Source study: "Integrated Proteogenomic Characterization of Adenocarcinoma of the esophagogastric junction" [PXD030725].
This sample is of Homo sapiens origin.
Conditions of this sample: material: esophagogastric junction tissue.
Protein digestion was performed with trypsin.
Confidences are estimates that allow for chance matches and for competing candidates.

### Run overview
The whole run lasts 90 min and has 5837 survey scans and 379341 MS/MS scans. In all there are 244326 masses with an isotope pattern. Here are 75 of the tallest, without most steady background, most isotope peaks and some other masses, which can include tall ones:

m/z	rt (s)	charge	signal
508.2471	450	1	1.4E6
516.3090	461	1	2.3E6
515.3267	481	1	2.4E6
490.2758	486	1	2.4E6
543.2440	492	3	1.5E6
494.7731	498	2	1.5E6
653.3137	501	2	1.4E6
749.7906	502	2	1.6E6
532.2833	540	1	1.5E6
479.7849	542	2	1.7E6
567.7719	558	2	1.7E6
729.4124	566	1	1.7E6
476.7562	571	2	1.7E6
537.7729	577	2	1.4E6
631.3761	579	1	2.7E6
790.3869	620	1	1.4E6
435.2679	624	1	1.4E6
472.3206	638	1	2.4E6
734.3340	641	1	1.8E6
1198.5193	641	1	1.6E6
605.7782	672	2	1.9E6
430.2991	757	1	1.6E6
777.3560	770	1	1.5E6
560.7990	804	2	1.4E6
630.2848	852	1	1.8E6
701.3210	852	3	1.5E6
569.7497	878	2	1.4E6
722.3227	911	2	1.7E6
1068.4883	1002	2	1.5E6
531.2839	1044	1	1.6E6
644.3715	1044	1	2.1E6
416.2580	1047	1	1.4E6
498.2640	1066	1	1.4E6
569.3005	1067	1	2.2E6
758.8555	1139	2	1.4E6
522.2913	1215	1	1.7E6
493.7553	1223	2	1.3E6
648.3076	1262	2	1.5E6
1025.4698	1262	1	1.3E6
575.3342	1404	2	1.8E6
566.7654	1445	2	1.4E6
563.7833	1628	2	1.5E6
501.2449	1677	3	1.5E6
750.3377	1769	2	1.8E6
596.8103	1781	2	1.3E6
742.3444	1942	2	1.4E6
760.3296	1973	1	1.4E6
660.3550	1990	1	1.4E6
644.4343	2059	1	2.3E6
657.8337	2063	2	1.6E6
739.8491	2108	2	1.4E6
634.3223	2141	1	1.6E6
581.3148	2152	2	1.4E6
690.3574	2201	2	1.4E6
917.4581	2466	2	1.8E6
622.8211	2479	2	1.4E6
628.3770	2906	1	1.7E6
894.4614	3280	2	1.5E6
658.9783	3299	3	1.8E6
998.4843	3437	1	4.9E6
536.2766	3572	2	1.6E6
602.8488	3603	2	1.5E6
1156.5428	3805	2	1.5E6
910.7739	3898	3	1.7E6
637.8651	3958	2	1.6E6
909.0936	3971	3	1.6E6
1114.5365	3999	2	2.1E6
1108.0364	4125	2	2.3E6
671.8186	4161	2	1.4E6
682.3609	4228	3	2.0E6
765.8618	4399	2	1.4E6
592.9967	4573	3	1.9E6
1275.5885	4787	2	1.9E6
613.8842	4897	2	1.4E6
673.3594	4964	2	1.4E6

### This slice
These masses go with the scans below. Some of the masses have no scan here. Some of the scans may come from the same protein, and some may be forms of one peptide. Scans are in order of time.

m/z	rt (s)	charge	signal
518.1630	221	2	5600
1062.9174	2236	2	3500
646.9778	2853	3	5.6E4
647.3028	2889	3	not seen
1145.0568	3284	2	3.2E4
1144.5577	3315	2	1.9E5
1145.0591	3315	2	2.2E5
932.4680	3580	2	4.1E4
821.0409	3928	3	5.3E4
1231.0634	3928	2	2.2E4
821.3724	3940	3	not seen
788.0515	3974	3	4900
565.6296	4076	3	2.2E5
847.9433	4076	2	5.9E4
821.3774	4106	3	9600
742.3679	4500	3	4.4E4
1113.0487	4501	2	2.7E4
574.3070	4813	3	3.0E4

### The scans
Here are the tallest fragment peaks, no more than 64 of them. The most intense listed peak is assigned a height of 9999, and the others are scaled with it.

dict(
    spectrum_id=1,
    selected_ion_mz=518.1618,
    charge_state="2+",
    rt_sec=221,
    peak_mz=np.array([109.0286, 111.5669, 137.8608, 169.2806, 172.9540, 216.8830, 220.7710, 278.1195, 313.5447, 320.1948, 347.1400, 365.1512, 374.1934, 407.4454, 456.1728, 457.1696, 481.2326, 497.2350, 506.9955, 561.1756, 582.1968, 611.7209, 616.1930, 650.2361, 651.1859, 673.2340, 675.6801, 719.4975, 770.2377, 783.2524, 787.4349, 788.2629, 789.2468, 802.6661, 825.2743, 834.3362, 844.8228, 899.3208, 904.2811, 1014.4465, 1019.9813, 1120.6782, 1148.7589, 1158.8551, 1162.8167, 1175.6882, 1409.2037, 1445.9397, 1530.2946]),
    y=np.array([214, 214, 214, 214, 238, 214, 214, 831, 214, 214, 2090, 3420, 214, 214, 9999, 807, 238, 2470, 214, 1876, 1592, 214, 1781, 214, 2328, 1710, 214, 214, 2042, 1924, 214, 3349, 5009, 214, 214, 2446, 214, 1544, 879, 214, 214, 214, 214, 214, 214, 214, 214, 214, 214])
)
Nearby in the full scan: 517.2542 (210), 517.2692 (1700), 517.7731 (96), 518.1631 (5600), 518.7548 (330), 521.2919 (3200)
Proposed sequence: none found

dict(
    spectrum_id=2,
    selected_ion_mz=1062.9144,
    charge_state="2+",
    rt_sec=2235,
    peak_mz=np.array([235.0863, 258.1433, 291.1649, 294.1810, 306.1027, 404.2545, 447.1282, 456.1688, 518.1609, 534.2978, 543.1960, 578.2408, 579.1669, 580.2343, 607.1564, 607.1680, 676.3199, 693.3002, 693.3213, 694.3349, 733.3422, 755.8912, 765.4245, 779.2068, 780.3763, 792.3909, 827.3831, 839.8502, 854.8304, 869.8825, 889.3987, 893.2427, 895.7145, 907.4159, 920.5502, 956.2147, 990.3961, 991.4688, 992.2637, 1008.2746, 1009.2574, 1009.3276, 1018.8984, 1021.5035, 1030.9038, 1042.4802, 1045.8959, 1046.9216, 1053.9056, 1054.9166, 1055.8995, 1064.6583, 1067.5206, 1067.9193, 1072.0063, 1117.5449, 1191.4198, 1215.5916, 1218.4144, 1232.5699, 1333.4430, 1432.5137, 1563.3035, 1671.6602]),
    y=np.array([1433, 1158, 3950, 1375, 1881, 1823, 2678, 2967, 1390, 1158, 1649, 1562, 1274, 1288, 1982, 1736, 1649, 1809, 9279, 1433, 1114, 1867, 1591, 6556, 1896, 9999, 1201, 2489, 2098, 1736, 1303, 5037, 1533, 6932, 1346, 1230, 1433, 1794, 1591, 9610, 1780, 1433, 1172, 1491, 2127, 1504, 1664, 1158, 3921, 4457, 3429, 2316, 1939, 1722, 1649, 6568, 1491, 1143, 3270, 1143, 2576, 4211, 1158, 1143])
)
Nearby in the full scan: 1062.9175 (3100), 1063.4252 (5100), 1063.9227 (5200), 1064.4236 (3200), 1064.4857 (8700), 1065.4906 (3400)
Proposed sequence: HTGC[Carbamidomethyl]C[Trioxidation]GDNDPIDVC[Carbamidomethyl]EIGSK - 0.90
From: Inorganic pyrophosphatase (PPA1, Q15181)
Peak labels: 291.1649 -> y(3) +GSK, 404.2545 -> y(4) +I, 693.3213 -> y(6) +C[Carbamidomethyl]E, 792.3909 -> y(7) +V, 907.4159 -> y(8) +D, 1117.5449 -> y(10) +PI, 1232.5699 -> y(11) +D, 456.1688 -> b(4), 607.1564 -> b(5) +C[Trioxidation], 779.2068 -> b(7) +GD, 893.2427 -> b(8) +N, 1008.2746 -> b(9) +D, 1218.4144 -> b(11) +PI, 1333.4430 -> b(12) +D, 1432.5137 -> b(13) +V, 889.3987 -> y(8)-H2O, 579.1669 -> a(5), 1053.9056 -> precursor-H2O++, 258.1433 -> int. IGS

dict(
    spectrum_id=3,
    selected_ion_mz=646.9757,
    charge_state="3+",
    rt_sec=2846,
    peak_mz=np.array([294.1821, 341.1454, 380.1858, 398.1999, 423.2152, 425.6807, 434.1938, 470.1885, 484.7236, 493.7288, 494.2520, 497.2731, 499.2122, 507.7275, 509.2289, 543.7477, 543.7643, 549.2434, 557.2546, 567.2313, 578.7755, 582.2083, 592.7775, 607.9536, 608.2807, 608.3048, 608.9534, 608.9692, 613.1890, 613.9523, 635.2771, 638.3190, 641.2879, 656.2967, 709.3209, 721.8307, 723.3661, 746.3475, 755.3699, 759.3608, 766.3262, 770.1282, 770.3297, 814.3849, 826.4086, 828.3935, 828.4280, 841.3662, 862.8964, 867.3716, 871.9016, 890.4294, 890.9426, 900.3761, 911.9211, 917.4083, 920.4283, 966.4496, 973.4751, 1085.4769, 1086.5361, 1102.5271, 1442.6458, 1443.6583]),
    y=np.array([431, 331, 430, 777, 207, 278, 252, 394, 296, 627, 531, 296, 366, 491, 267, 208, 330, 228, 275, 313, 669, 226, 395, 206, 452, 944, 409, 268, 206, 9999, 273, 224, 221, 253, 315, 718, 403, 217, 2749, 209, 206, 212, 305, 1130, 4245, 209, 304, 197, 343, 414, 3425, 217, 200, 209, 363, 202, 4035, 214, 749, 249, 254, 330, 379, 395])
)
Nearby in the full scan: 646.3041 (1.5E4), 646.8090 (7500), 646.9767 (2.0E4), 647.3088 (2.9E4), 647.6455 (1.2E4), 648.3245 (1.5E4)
Proposed sequence: VPDGKPENEFAFNAEFK - 0.99
From: Inorganic pyrophosphatase (PPA1, Q15181)
Peak labels: 294.1821 -> y(2) +FK, 494.2520 -> y(4) +AE, 608.3048 -> y(5) +N, 755.3699 -> y(6) +F, 826.4086 -> y(7) +A, 973.4751 -> y(8) +F, 1102.5271 -> y(9) +E, 1442.6458 -> y(12) +PEN, 721.8307 -> y(12)++, 814.3849 -> y(14)++ +GK, 871.9016 -> y(15)++ +D, 920.4283 -> y(16)++ +P, 613.9523 -> y(16)+++, 497.2731 -> b(5), 723.3661 -> b(7) +PE, 966.4496 -> b(9) +NE, 557.2546 -> b(10)++ +F, 592.7775 -> b(11)++ +A, 1085.4769 -> y(9)-NH3, 862.8964 -> y(15)-H2O++, 911.9211 -> y(16)-NH3++, 341.1454 -> int. PEN, 398.1999 -> int. PDGK, 470.1885 -> int. PENE, 1443.6583 -> y(12) M+1

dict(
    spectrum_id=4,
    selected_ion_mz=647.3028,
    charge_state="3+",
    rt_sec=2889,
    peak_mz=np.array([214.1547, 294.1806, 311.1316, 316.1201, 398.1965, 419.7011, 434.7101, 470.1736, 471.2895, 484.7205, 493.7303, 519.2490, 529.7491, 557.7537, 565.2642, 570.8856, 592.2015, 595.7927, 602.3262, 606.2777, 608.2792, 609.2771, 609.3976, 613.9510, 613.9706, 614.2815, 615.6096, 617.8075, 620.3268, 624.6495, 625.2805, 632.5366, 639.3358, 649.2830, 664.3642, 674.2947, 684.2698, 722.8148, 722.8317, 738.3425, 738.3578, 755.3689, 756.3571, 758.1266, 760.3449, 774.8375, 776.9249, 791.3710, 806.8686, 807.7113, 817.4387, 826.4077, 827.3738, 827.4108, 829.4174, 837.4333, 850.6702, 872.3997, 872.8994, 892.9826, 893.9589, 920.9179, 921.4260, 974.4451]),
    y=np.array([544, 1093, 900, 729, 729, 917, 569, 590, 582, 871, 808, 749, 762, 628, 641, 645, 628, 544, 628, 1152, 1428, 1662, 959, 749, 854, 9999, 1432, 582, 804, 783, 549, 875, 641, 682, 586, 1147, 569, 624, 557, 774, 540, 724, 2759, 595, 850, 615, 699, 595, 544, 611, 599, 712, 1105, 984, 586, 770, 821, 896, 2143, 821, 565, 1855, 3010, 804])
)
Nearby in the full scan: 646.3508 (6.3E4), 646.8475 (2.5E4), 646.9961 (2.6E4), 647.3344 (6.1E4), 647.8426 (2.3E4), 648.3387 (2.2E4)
Relative to scan 3, the neutral mass is about 0.98 Da heavier. Recurring here: that scan's y(2), y(6) and y(7). Moved by the same mass, divided by the ion's charge: scan 3's b(10)++ to 557.7537, y(15)++ to 872.3997, y(16)++ to 920.9179, y(16)+++ to 614.2815.
Proposed sequence: VPDGKPEN[Deamidated]EFAFNAEFK - 0.70; alternatively VPDGKPENEFAFN[Deamidated]AEFK - 0.10
From: Inorganic pyrophosphatase (PPA1, Q15181), if the peptide is right
Peak labels (top candidate): 294.1806 -> y(2) +FK, 755.3689 -> y(6), 826.4077 -> y(7) +A, 609.2771 -> y(10)++ +N[Deamidated]EF, 872.3997 -> y(15)++, 920.9179 -> y(16)++ +P, 614.2815 -> y(16)+++, 419.7011 -> b(8)++, 557.7537 -> b(10)++ +EF, 738.3425 -> y(6)-NH3, 921.4260 -> y(16)++ M+1

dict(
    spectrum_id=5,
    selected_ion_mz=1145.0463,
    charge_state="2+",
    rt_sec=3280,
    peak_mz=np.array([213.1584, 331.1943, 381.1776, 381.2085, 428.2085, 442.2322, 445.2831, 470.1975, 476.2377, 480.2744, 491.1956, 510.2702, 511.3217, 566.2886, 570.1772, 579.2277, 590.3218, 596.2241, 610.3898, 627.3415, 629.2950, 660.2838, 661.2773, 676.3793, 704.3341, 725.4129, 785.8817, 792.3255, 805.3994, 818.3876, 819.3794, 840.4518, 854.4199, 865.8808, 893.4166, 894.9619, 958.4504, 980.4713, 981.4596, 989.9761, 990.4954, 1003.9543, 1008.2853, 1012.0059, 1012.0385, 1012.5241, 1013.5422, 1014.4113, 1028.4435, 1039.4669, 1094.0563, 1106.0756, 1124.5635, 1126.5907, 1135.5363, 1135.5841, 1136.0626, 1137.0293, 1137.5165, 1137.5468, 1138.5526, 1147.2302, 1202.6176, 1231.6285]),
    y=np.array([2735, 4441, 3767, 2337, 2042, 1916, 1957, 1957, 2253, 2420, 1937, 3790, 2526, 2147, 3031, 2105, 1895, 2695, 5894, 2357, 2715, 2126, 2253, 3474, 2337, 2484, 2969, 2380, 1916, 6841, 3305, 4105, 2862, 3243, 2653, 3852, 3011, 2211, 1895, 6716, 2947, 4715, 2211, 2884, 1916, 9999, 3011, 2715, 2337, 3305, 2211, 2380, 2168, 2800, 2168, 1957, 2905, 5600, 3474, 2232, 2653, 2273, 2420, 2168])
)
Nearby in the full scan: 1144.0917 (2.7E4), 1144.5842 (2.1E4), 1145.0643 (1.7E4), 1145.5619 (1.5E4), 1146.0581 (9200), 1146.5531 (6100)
Proposed sequence: unknown

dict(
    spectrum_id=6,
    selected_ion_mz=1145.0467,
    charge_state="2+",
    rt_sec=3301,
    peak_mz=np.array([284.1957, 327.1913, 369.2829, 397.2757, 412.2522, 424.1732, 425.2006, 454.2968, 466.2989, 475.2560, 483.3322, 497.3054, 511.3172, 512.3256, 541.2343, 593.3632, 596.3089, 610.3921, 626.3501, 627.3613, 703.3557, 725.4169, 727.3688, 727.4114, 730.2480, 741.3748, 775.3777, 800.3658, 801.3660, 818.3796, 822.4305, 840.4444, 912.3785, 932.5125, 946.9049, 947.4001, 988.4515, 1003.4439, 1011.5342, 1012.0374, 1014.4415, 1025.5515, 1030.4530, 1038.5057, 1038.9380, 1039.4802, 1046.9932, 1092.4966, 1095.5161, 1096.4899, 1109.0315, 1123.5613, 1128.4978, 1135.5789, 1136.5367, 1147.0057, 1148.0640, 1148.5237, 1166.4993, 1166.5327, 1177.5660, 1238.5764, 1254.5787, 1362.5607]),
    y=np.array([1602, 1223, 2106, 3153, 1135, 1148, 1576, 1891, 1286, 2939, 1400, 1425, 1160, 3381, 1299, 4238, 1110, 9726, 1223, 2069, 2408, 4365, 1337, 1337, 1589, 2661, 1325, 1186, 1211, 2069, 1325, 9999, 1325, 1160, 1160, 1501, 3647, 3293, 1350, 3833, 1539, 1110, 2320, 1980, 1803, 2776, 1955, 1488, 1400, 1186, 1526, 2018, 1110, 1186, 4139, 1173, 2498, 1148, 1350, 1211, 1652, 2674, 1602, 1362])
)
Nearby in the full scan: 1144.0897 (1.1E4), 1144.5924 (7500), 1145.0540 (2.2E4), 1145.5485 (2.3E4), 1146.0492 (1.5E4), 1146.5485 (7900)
Proposed sequence: not identified

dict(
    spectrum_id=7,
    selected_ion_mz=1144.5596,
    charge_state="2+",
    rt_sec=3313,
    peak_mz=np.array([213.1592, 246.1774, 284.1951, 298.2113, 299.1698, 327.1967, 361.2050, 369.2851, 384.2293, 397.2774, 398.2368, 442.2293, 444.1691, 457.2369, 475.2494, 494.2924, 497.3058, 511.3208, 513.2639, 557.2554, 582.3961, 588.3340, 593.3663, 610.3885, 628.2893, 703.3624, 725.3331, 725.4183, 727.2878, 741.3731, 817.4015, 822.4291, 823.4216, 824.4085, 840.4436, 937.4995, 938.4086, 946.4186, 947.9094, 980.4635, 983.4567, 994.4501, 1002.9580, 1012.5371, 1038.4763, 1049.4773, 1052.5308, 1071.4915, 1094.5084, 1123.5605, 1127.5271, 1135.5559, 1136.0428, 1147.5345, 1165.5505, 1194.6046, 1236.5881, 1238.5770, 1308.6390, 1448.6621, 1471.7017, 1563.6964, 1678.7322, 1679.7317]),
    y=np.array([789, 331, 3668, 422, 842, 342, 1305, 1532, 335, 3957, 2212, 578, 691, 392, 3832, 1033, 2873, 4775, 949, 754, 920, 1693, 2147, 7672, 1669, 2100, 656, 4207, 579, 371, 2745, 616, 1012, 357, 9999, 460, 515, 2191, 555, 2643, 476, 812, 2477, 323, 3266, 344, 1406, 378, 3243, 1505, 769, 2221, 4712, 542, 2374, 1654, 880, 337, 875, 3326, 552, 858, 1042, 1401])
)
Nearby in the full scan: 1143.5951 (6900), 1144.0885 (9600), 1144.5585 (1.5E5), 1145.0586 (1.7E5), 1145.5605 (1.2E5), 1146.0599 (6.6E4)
Proposed sequence: VIAINVDDPDAANYNDINDVK - 0.99
From: Inorganic pyrophosphatase (PPA1, Q15181)
Peak labels: 246.1774 -> y(2) +VK, 361.2050 -> y(3) +D, 475.2494 -> y(4) +N, 588.3340 -> y(5) +I, 703.3624 -> y(6) +D, 817.4015 -> y(7) +N, 980.4635 -> y(8) +Y, 1094.5084 -> y(9) +N, 1165.5505 -> y(10) +A, 1236.5881 -> y(11) +A, 1448.6621 -> y(13) +PD, 1563.6964 -> y(14) +D, 1678.7322 -> y(15) +D, 946.4186 -> y(17)++ +NV, 1002.9580 -> y(18)++ +I, 1038.4763 -> y(19)++ +A, 213.1592 -> b(2) +VI, 284.1951 -> b(3) +A, 397.2774 -> b(4) +I, 511.3208 -> b(5) +N, 610.3885 -> b(6) +V, 725.4183 -> b(7) +D, 840.4436 -> b(8) +D, 937.4995 -> b(9) +P, 1052.5308 -> b(10) +D, 1123.5605 -> b(11) +A, 1194.6046 -> b(12) +A, 1308.6390 -> b(13) +N, 1471.7017 -> b(14) +Y, 457.2369 -> y(4)-H2O, 1147.5345 -> y(10)-H2O, 994.4501 -> y(18)-NH3++, 494.2924 -> b(5)-NH3, 593.3663 -> b(6)-NH3, 822.4291 -> b(8)-H2O, 823.4216 -> b(8)-NH3, 369.2851 -> a(4), 582.3961 -> a(6), 1135.5559 -> precursor-H2O++, 1136.0428 -> precursor-NH3++, 298.2113 -> int. IAI, 299.1698 -> int. AIN, 398.2368 -> int. AINV, 442.2293 -> int. INVD, 444.1691 -> int. NVDD, 1679.7317 -> y(15) M+1

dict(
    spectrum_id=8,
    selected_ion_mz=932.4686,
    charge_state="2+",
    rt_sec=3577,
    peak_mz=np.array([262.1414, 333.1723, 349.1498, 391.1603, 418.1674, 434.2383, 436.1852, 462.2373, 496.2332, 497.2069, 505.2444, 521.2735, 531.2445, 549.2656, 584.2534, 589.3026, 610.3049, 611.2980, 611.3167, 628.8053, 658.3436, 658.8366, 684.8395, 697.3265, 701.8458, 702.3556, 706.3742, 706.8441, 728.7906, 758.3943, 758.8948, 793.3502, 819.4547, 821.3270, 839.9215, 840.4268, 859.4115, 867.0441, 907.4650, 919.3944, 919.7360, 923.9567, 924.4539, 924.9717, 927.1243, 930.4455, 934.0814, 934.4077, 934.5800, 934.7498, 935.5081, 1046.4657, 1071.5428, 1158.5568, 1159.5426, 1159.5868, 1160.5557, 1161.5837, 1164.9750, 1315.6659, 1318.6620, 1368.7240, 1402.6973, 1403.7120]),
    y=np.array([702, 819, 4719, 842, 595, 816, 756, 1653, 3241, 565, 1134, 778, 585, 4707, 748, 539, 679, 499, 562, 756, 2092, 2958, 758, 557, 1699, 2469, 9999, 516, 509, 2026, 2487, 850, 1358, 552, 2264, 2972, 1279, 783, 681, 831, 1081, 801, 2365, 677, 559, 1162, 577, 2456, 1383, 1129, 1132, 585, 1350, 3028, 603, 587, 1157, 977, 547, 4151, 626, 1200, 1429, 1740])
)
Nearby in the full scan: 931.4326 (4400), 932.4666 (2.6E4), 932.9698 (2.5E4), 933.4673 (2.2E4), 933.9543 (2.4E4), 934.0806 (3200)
Proposed sequence: GQYISPFHDIPIYADK - 0.99
From: Inorganic pyrophosphatase (PPA1, Q15181)
Peak labels: 262.1414 -> y(2) +DK, 333.1723 -> y(3) +A, 496.2332 -> y(4) +Y, 706.3742 -> y(6) +PI, 819.4547 -> y(7) +I, 1071.5428 -> y(9) +HD, 1315.6659 -> y(11) +PF, 658.3436 -> y(11)++, 1402.6973 -> y(12) +S, 701.8458 -> y(12)++, 758.3943 -> y(13)++ +I, 839.9215 -> y(14)++ +Y, 349.1498 -> b(3) +GQY, 462.2373 -> b(4) +I, 549.2656 -> b(5) +S, 930.4455 -> b(8) +PFH, 1158.5568 -> b(10) +DI, 859.4115 -> b(15)++, 434.2383 -> a(4), 521.2735 -> a(5), 923.9567 -> precursor-NH3++, 758.8948 -> y(13)++ M+1, 840.4268 -> y(14)++ M+1, 1403.7120 -> y(12) M+1

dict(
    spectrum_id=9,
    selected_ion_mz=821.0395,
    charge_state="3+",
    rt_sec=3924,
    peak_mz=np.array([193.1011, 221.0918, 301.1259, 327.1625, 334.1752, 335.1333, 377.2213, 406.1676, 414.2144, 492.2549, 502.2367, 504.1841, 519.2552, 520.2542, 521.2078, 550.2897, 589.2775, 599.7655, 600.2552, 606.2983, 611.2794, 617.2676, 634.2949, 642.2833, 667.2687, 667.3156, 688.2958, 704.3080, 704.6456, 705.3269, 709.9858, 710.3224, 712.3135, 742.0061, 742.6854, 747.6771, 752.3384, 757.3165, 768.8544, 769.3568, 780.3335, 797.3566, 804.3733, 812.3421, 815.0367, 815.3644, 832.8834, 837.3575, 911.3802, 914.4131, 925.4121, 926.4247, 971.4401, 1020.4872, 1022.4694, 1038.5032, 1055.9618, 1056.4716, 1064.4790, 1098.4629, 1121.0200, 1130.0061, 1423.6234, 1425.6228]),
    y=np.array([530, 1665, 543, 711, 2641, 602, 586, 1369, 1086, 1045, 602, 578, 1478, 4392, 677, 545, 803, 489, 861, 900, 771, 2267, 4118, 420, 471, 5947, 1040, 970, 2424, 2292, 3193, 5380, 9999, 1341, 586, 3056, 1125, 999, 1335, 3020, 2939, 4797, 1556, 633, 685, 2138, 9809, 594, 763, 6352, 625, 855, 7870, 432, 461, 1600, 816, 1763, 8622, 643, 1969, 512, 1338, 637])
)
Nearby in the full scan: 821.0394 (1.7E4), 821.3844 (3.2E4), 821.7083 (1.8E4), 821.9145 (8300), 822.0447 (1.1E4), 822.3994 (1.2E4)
Proposed sequence: GYIWNYGAIPQTWEDPGHNDK - 0.99
From: Inorganic pyrophosphatase (PPA1, Q15181)
Peak labels: 667.3156 -> y(6), 911.3802 -> y(8) +ED, 599.7655 -> y(10)++ +TW, 1423.6234 -> y(12) +PQ, 712.3135 -> y(12)++, 768.8544 -> y(13)++ +I, 804.3733 -> y(14)++ +A, 832.8834 -> y(15)++ +G, 914.4131 -> y(16)++ +Y, 971.4401 -> y(17)++ +N, 1064.4790 -> y(18)++ +W, 709.9858 -> y(18)+++, 1121.0200 -> y(19)++ +I, 747.6771 -> y(19)+++, 221.0918 -> b(2) +GY, 334.1752 -> b(3) +I, 520.2542 -> b(4) +W, 634.2949 -> b(5) +N, 797.3566 -> b(6) +Y, 925.4121 -> b(8) +GA, 1038.5032 -> b(9) +I, 1055.9618 -> y(18)-NH3++, 502.2367 -> b(4)-H2O, 617.2676 -> b(5)-NH3, 780.3335 -> b(6)-NH3, 837.3575 -> b(7)-NH3, 1020.4872 -> b(9)-H2O, 606.2983 -> a(5), 815.0367 -> precursor-H2O+++, 815.3644 -> precursor-NH3+++, 301.1259 -> int. WN, 327.1625 -> int. PQT, 335.1333 -> int. NYG, 406.1676 -> int. NYGA, 414.2144 -> int. IWN, 521.2078 -> int. PGHND, 642.2833 -> int. PQTWE, 757.3165 -> int. PQTWED, 710.3224 -> y(18)+++ M+1, 1056.4716 -> y(18)-NH3++ M+1

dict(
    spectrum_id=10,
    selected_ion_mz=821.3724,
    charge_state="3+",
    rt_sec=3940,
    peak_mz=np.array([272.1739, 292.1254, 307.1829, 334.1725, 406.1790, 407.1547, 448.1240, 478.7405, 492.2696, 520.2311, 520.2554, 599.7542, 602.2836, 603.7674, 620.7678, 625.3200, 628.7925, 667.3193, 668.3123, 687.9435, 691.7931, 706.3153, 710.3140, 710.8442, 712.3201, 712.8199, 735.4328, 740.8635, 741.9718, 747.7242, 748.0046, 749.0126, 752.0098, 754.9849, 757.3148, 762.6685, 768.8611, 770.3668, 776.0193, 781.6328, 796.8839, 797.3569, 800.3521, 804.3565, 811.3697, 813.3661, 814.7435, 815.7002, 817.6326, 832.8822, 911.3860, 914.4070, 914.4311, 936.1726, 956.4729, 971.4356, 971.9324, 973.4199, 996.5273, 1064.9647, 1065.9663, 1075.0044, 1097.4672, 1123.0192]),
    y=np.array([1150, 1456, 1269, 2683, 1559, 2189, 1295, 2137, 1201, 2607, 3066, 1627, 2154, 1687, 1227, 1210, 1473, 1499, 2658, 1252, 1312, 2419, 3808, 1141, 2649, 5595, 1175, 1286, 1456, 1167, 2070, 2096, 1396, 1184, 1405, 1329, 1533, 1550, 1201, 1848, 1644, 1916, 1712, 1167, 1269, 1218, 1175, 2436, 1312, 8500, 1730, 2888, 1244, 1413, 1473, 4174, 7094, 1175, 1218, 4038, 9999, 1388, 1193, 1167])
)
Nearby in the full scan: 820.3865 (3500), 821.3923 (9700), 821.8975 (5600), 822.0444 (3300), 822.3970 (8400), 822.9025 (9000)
Against scan 9, this peptide measures about 1.00 Da heavier. The peaks in common include that scan's b(4), y(6), y(8), y(10)++, y(12)++, y(13)++, y(15)++ and y(16)++. Moved by the same mass, divided by the ion's charge: that scan's y(17)++ to 971.9324, y(18)++ to 1064.9647, y(18)+++ to 710.3140.
Proposed sequence: GYIWN[Deamidated]YGAIPQTWEDPGHNDK - 0.80; alternatively GYIWNYGAIPQTWEDPGHNDK with an M+1 precursor - 0.15
From: Inorganic pyrophosphatase (PPA1, Q15181)
Peak labels (top candidate): 667.3193 -> y(6), 911.3860 -> y(8) +ED, 1097.4672 -> y(9) +W, 599.7542 -> y(10)++ +T, 712.3201 -> y(12)++ +PQ, 768.8611 -> y(13)++ +I, 832.8822 -> y(15)++ +GA, 914.4070 -> y(16)++ +Y, 971.9324 -> y(17)++ +N[Deamidated], 1064.9647 -> y(18)++ +W, 710.3140 -> y(18)+++, 334.1725 -> b(3) +GYI, 520.2554 -> b(4) +W, 815.7002 -> precursor-NH3+++, 407.1547 -> int. N[Deamidated]YGA, 757.3148 -> int. PQTWED

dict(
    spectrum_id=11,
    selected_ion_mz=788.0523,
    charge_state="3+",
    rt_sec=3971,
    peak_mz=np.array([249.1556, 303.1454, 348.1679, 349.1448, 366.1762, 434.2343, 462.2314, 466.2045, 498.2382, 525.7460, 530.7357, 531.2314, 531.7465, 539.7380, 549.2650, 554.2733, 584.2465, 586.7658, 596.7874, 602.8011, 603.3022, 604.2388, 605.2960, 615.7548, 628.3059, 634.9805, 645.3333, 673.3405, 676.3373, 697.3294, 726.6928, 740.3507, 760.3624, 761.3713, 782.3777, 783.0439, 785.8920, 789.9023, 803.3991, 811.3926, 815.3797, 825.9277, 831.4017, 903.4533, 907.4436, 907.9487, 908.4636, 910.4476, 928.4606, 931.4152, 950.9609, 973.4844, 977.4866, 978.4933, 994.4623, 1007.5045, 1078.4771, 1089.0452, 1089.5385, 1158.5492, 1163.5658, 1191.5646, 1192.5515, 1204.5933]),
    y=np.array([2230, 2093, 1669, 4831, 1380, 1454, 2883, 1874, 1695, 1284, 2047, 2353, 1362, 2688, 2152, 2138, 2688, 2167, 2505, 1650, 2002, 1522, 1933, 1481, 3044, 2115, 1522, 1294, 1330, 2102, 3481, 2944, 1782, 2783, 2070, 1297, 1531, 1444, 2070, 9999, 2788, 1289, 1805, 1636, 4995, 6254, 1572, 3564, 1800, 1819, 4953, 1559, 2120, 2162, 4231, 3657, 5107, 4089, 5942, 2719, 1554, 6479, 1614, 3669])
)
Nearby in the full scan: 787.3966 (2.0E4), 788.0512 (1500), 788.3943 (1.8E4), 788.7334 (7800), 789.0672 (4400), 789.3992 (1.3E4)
Compared with scan 8, this peptide measures about 498.21 Da heavier. Shared peaks include that scan's b(3), b(4), b(5) and b(10). Moved by the same mass, divided by the ion's charge: scan 8's y(2) to 760.3624 (y(6) here), y(3) to 831.4017 (y(7) here), y(4) to 994.4623 (y(8) here), y(6) to 1204.5933 (y(10) here), y(11)++ to 907.4436 (y(15)++ here).
Proposed sequence: GQYISPFHDIPIYADKDVFH - 0.99
From: Inorganic pyrophosphatase (PPA1, Q15181)
Peak labels: 303.1454 -> y(2) +FH, 645.3333 -> y(5) +KDV, 760.3624 -> y(6) +D, 831.4017 -> y(7) +A, 994.4623 -> y(8) +Y, 554.2733 -> y(9)++ +I, 1204.5933 -> y(10) +P, 602.8011 -> y(10)++, 907.4436 -> y(15)++, 950.9609 -> y(16)++ +S, 1007.5045 -> y(17)++ +I, 1089.0452 -> y(18)++ +Y, 349.1448 -> b(3) +GQY, 462.2314 -> b(4) +I, 549.2650 -> b(5) +S, 1158.5492 -> b(10), 628.3059 -> b(11)++ +P, 1089.5385 -> y(9)-H2O, 676.3373 -> b(12)-NH3++, 782.3777 -> precursor-NH3+++, 366.1762 -> int. HDI, 603.3022 -> y(10)++ M+1, 907.9487 -> y(15)++ M+1

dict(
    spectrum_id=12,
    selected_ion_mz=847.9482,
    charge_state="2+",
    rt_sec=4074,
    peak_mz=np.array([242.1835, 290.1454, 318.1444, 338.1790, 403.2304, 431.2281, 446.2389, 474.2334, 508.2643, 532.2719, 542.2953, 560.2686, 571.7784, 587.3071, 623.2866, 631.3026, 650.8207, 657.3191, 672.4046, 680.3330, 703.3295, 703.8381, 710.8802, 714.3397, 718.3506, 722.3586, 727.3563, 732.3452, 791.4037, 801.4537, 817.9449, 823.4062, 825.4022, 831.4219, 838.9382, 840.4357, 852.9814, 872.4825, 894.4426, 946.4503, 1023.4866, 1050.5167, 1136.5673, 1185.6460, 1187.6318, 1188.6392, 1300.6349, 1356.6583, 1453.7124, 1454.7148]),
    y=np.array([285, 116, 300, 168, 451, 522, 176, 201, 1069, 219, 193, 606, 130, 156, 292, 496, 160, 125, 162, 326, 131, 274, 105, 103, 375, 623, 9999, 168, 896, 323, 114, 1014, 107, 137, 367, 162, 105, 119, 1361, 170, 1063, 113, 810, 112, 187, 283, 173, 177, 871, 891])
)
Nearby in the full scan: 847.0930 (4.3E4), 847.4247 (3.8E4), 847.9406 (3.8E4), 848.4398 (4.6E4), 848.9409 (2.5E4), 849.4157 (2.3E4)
Proposed sequence: LKPGYLEATVDWFR - 0.99
From: Inorganic pyrophosphatase (PPA1, Q15181)
Peak labels: 508.2643 -> y(3) +WFR, 623.2866 -> y(4) +D, 722.3586 -> y(5) +V, 823.4062 -> y(6) +T, 894.4426 -> y(7) +A, 1023.4866 -> y(8) +E, 1136.5673 -> y(9) +L, 1356.6583 -> y(11) +GY, 1453.7124 -> y(12) +P, 727.3563 -> y(12)++, 791.4037 -> y(13)++ +K, 242.1835 -> b(2) +LK, 672.4046 -> b(6), 801.4537 -> b(7) +E, 872.4825 -> b(8) +A, 1187.6318 -> b(11) +TVD, 560.2686 -> y(9)-NH3++, 718.3506 -> y(12)-H2O++, 542.2953 -> b(5)-NH3, 838.9382 -> precursor-H2O++, 318.1444 -> int. PGY, 431.2281 -> int. PGYL, 446.2389 -> int. KPGY, 631.3026 -> int. PGYLEA, 1454.7148 -> y(12) M+1

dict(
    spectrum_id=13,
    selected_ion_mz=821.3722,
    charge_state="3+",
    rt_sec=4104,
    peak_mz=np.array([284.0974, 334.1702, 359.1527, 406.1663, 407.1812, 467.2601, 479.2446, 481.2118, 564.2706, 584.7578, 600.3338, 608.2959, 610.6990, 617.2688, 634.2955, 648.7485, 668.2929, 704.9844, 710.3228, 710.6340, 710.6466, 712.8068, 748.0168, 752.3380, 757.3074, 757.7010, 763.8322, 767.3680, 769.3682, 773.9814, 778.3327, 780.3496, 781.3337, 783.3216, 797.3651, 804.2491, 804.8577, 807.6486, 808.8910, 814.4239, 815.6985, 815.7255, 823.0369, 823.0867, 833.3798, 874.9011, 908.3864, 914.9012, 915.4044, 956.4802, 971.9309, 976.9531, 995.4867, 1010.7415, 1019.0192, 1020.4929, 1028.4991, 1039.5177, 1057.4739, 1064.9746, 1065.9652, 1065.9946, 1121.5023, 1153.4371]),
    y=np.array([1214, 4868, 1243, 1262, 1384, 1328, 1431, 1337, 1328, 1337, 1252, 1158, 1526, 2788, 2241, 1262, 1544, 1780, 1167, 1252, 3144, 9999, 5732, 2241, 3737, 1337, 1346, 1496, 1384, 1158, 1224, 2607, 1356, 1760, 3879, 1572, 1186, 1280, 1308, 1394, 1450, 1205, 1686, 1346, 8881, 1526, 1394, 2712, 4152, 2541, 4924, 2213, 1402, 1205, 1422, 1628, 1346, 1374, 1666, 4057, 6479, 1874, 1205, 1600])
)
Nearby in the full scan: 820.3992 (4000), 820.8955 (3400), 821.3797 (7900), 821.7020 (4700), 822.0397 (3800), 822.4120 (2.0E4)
Compared with scan 9, the neutral mass is about 1.00 Da heavier. The peaks in common include that scan's b(3), b(5) and b(6). Shifted by that mass, divided by the ion's charge: that scan's y(12)++ to 712.8068, y(14)++ to 804.8577, y(15)++ to 833.3798, y(16)++ to 914.9012, y(17)++ to 971.9309.
Proposed sequence: GYIWNYGAIPQTWEDPGHN[Deamidated]DK - 0.80
From: Inorganic pyrophosphatase (PPA1, Q15181), if the peptide is right
Peak labels: 668.2929 -> y(6), 783.3216 -> y(7) +D, 712.8068 -> y(12)++, 804.8577 -> y(14)++ +AI, 833.3798 -> y(15)++ +G, 914.9012 -> y(16)++ +Y, 971.9309 -> y(17)++ +N, 1064.9746 -> y(18)++ +W, 1121.5023 -> y(19)++ +I, 334.1702 -> b(3) +GYI, 634.2955 -> b(5) +WN, 797.3651 -> b(6) +Y, 359.1527 -> y(3)-H2O, 617.2688 -> b(5)-NH3, 780.3496 -> b(6)-NH3, 908.3864 -> b(8)-NH3, 1020.4929 -> b(9)-H2O, 815.6985 -> precursor-NH3+++, 757.3074 -> int. PQTWED, 915.4044 -> y(16)++ M+1

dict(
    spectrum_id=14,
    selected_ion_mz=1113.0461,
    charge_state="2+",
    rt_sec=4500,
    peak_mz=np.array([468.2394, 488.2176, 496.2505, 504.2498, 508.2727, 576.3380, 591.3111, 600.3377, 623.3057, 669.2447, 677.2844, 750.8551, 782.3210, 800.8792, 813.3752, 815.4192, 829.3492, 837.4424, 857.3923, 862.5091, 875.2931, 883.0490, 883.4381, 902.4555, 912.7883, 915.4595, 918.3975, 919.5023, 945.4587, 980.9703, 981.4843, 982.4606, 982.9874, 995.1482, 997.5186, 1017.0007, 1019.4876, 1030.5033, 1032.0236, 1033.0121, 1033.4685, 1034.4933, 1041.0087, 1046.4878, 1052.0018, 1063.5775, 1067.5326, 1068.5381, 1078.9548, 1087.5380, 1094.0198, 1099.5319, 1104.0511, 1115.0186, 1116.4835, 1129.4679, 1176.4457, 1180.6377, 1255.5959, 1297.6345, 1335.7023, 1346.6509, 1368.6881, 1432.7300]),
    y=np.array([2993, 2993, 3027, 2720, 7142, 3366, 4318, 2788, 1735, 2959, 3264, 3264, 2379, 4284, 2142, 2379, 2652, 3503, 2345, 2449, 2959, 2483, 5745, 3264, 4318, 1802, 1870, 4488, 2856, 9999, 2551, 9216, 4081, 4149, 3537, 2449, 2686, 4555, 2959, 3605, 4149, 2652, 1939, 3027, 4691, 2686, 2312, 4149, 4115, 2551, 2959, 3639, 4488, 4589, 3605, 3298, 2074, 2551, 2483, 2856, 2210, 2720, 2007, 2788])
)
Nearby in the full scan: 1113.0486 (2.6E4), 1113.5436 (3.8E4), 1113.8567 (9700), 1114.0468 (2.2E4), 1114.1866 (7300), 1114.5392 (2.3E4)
Relative to scan 11, this peptide measures about 137.06 Da lighter. Moved by the same mass: scan 11's y(5) to 508.2727 (y(4) here), y(6) to 623.3057 (y(5) here), y(8) to 857.3923 (y(7) here), y(10) to 1067.5326 (y(9) here).
Proposed sequence: GQYISPFHDIPIYADKDVF - 0.98
From: Inorganic pyrophosphatase (PPA1, Q15181)
Peak labels: 508.2727 -> y(4), 623.3057 -> y(5) +D, 857.3923 -> y(7) +YA, 1067.5326 -> y(9) +PI, 1180.6377 -> y(10) +I, 1432.7300 -> y(12) +HD, 1255.5959 -> b(11), 1368.6881 -> b(12) +I, 980.9703 -> b(17)++, 1030.5033 -> b(18)++ +V, 1104.0511 -> precursor-H2O++

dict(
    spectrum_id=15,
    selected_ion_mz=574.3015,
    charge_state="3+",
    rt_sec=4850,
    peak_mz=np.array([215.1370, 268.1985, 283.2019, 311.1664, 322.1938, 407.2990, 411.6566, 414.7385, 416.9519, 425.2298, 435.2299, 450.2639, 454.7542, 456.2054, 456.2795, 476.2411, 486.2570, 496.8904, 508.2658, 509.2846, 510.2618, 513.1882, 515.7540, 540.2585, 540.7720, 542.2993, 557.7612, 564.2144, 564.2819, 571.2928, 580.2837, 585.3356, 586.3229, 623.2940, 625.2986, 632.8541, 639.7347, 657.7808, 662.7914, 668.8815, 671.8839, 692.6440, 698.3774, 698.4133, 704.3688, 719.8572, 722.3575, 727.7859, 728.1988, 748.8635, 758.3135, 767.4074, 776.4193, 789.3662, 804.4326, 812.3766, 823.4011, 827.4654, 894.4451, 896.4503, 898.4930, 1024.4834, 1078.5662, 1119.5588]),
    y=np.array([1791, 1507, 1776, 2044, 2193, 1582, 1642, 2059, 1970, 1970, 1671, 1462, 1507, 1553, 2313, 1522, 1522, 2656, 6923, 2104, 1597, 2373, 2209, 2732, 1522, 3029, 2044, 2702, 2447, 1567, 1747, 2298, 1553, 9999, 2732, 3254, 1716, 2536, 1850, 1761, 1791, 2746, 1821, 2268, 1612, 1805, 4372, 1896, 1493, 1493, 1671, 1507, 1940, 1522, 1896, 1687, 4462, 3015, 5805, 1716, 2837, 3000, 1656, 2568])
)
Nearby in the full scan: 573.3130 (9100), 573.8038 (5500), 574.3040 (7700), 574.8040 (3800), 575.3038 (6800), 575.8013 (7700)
Compared with scan 12, this peptide measures about 26.00 Da heavier. The peaks in common include scan 12's y(3), y(4), y(5), y(6) and y(7). Moved by the same mass: scan 12's b(6) to 698.4133, b(7) to 827.4654, b(8) to 898.4930.
Proposed sequence: [Delta:H(2)C(2)]-LKPGYLEATVDWFR - 0.70
From: Inorganic pyrophosphatase (PPA1, Q15181), if the peptide is right
Peak labels: 322.1938 -> y(2) +FR, 508.2658 -> y(3) +W, 623.2940 -> y(4) +D, 722.3575 -> y(5) +V, 823.4011 -> y(6) +T, 894.4451 -> y(7) +A, 268.1985 -> b(2) +[Delta:H(2)C(2)]-LK, 585.3356 -> b(5) +PGY, 698.4133 -> b(6) +L, 827.4654 -> b(7) +E, 898.4930 -> b(8) +A, 1119.5588 -> y(9)-NH3

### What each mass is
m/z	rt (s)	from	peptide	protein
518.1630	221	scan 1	unknown	-
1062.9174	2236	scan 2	HTGC[Carbamidomethyl]C[Trioxidation]GDNDPIDVC[Carbamidomethyl]EIGSK	PPA1
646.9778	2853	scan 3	VPDGKPENEFAFNAEFK	PPA1
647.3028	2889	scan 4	VPDGKPEN[Deamidated]EFAFNAEFK (uncertain)	PPA1, if the peptide is right
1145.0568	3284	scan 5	unknown	-
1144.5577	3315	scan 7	VIAINVDDPDAANYNDINDVK	PPA1
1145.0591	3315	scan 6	unknown	-
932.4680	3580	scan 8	GQYISPFHDIPIYADK	PPA1
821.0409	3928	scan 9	GYIWNYGAIPQTWEDPGHNDK	PPA1
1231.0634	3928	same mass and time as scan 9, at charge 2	GYIWNYGAIPQTWEDPGHNDK	PPA1
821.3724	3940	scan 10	GYIWN[Deamidated]YGAIPQTWEDPGHNDK (uncertain)	PPA1
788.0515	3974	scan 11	GQYISPFHDIPIYADKDVFH	PPA1
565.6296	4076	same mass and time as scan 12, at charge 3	LKPGYLEATVDWFR	PPA1
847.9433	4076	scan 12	LKPGYLEATVDWFR	PPA1
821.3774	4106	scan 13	GYIWNYGAIPQTWEDPGHN[Deamidated]DK (uncertain)	PPA1, if the peptide is right
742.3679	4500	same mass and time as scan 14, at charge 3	GQYISPFHDIPIYADKDVF	PPA1
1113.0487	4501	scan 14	GQYISPFHDIPIYADKDVF	PPA1
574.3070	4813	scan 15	[Delta:H(2)C(2)]-LKPGYLEATVDWFR (uncertain)	PPA1, if the peptide is right

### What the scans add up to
- Scans 2, 3, 7, 8, 9, 10, 11, 12 and 14: 8 peptides of Inorganic pyrophosphatase (PPA1, Q15181). These scans cover residues 26-45, 89-128, 156-176, 178-191 and 195-211 of its 289 residues. Scans 4, 13 and 15 may belong here too.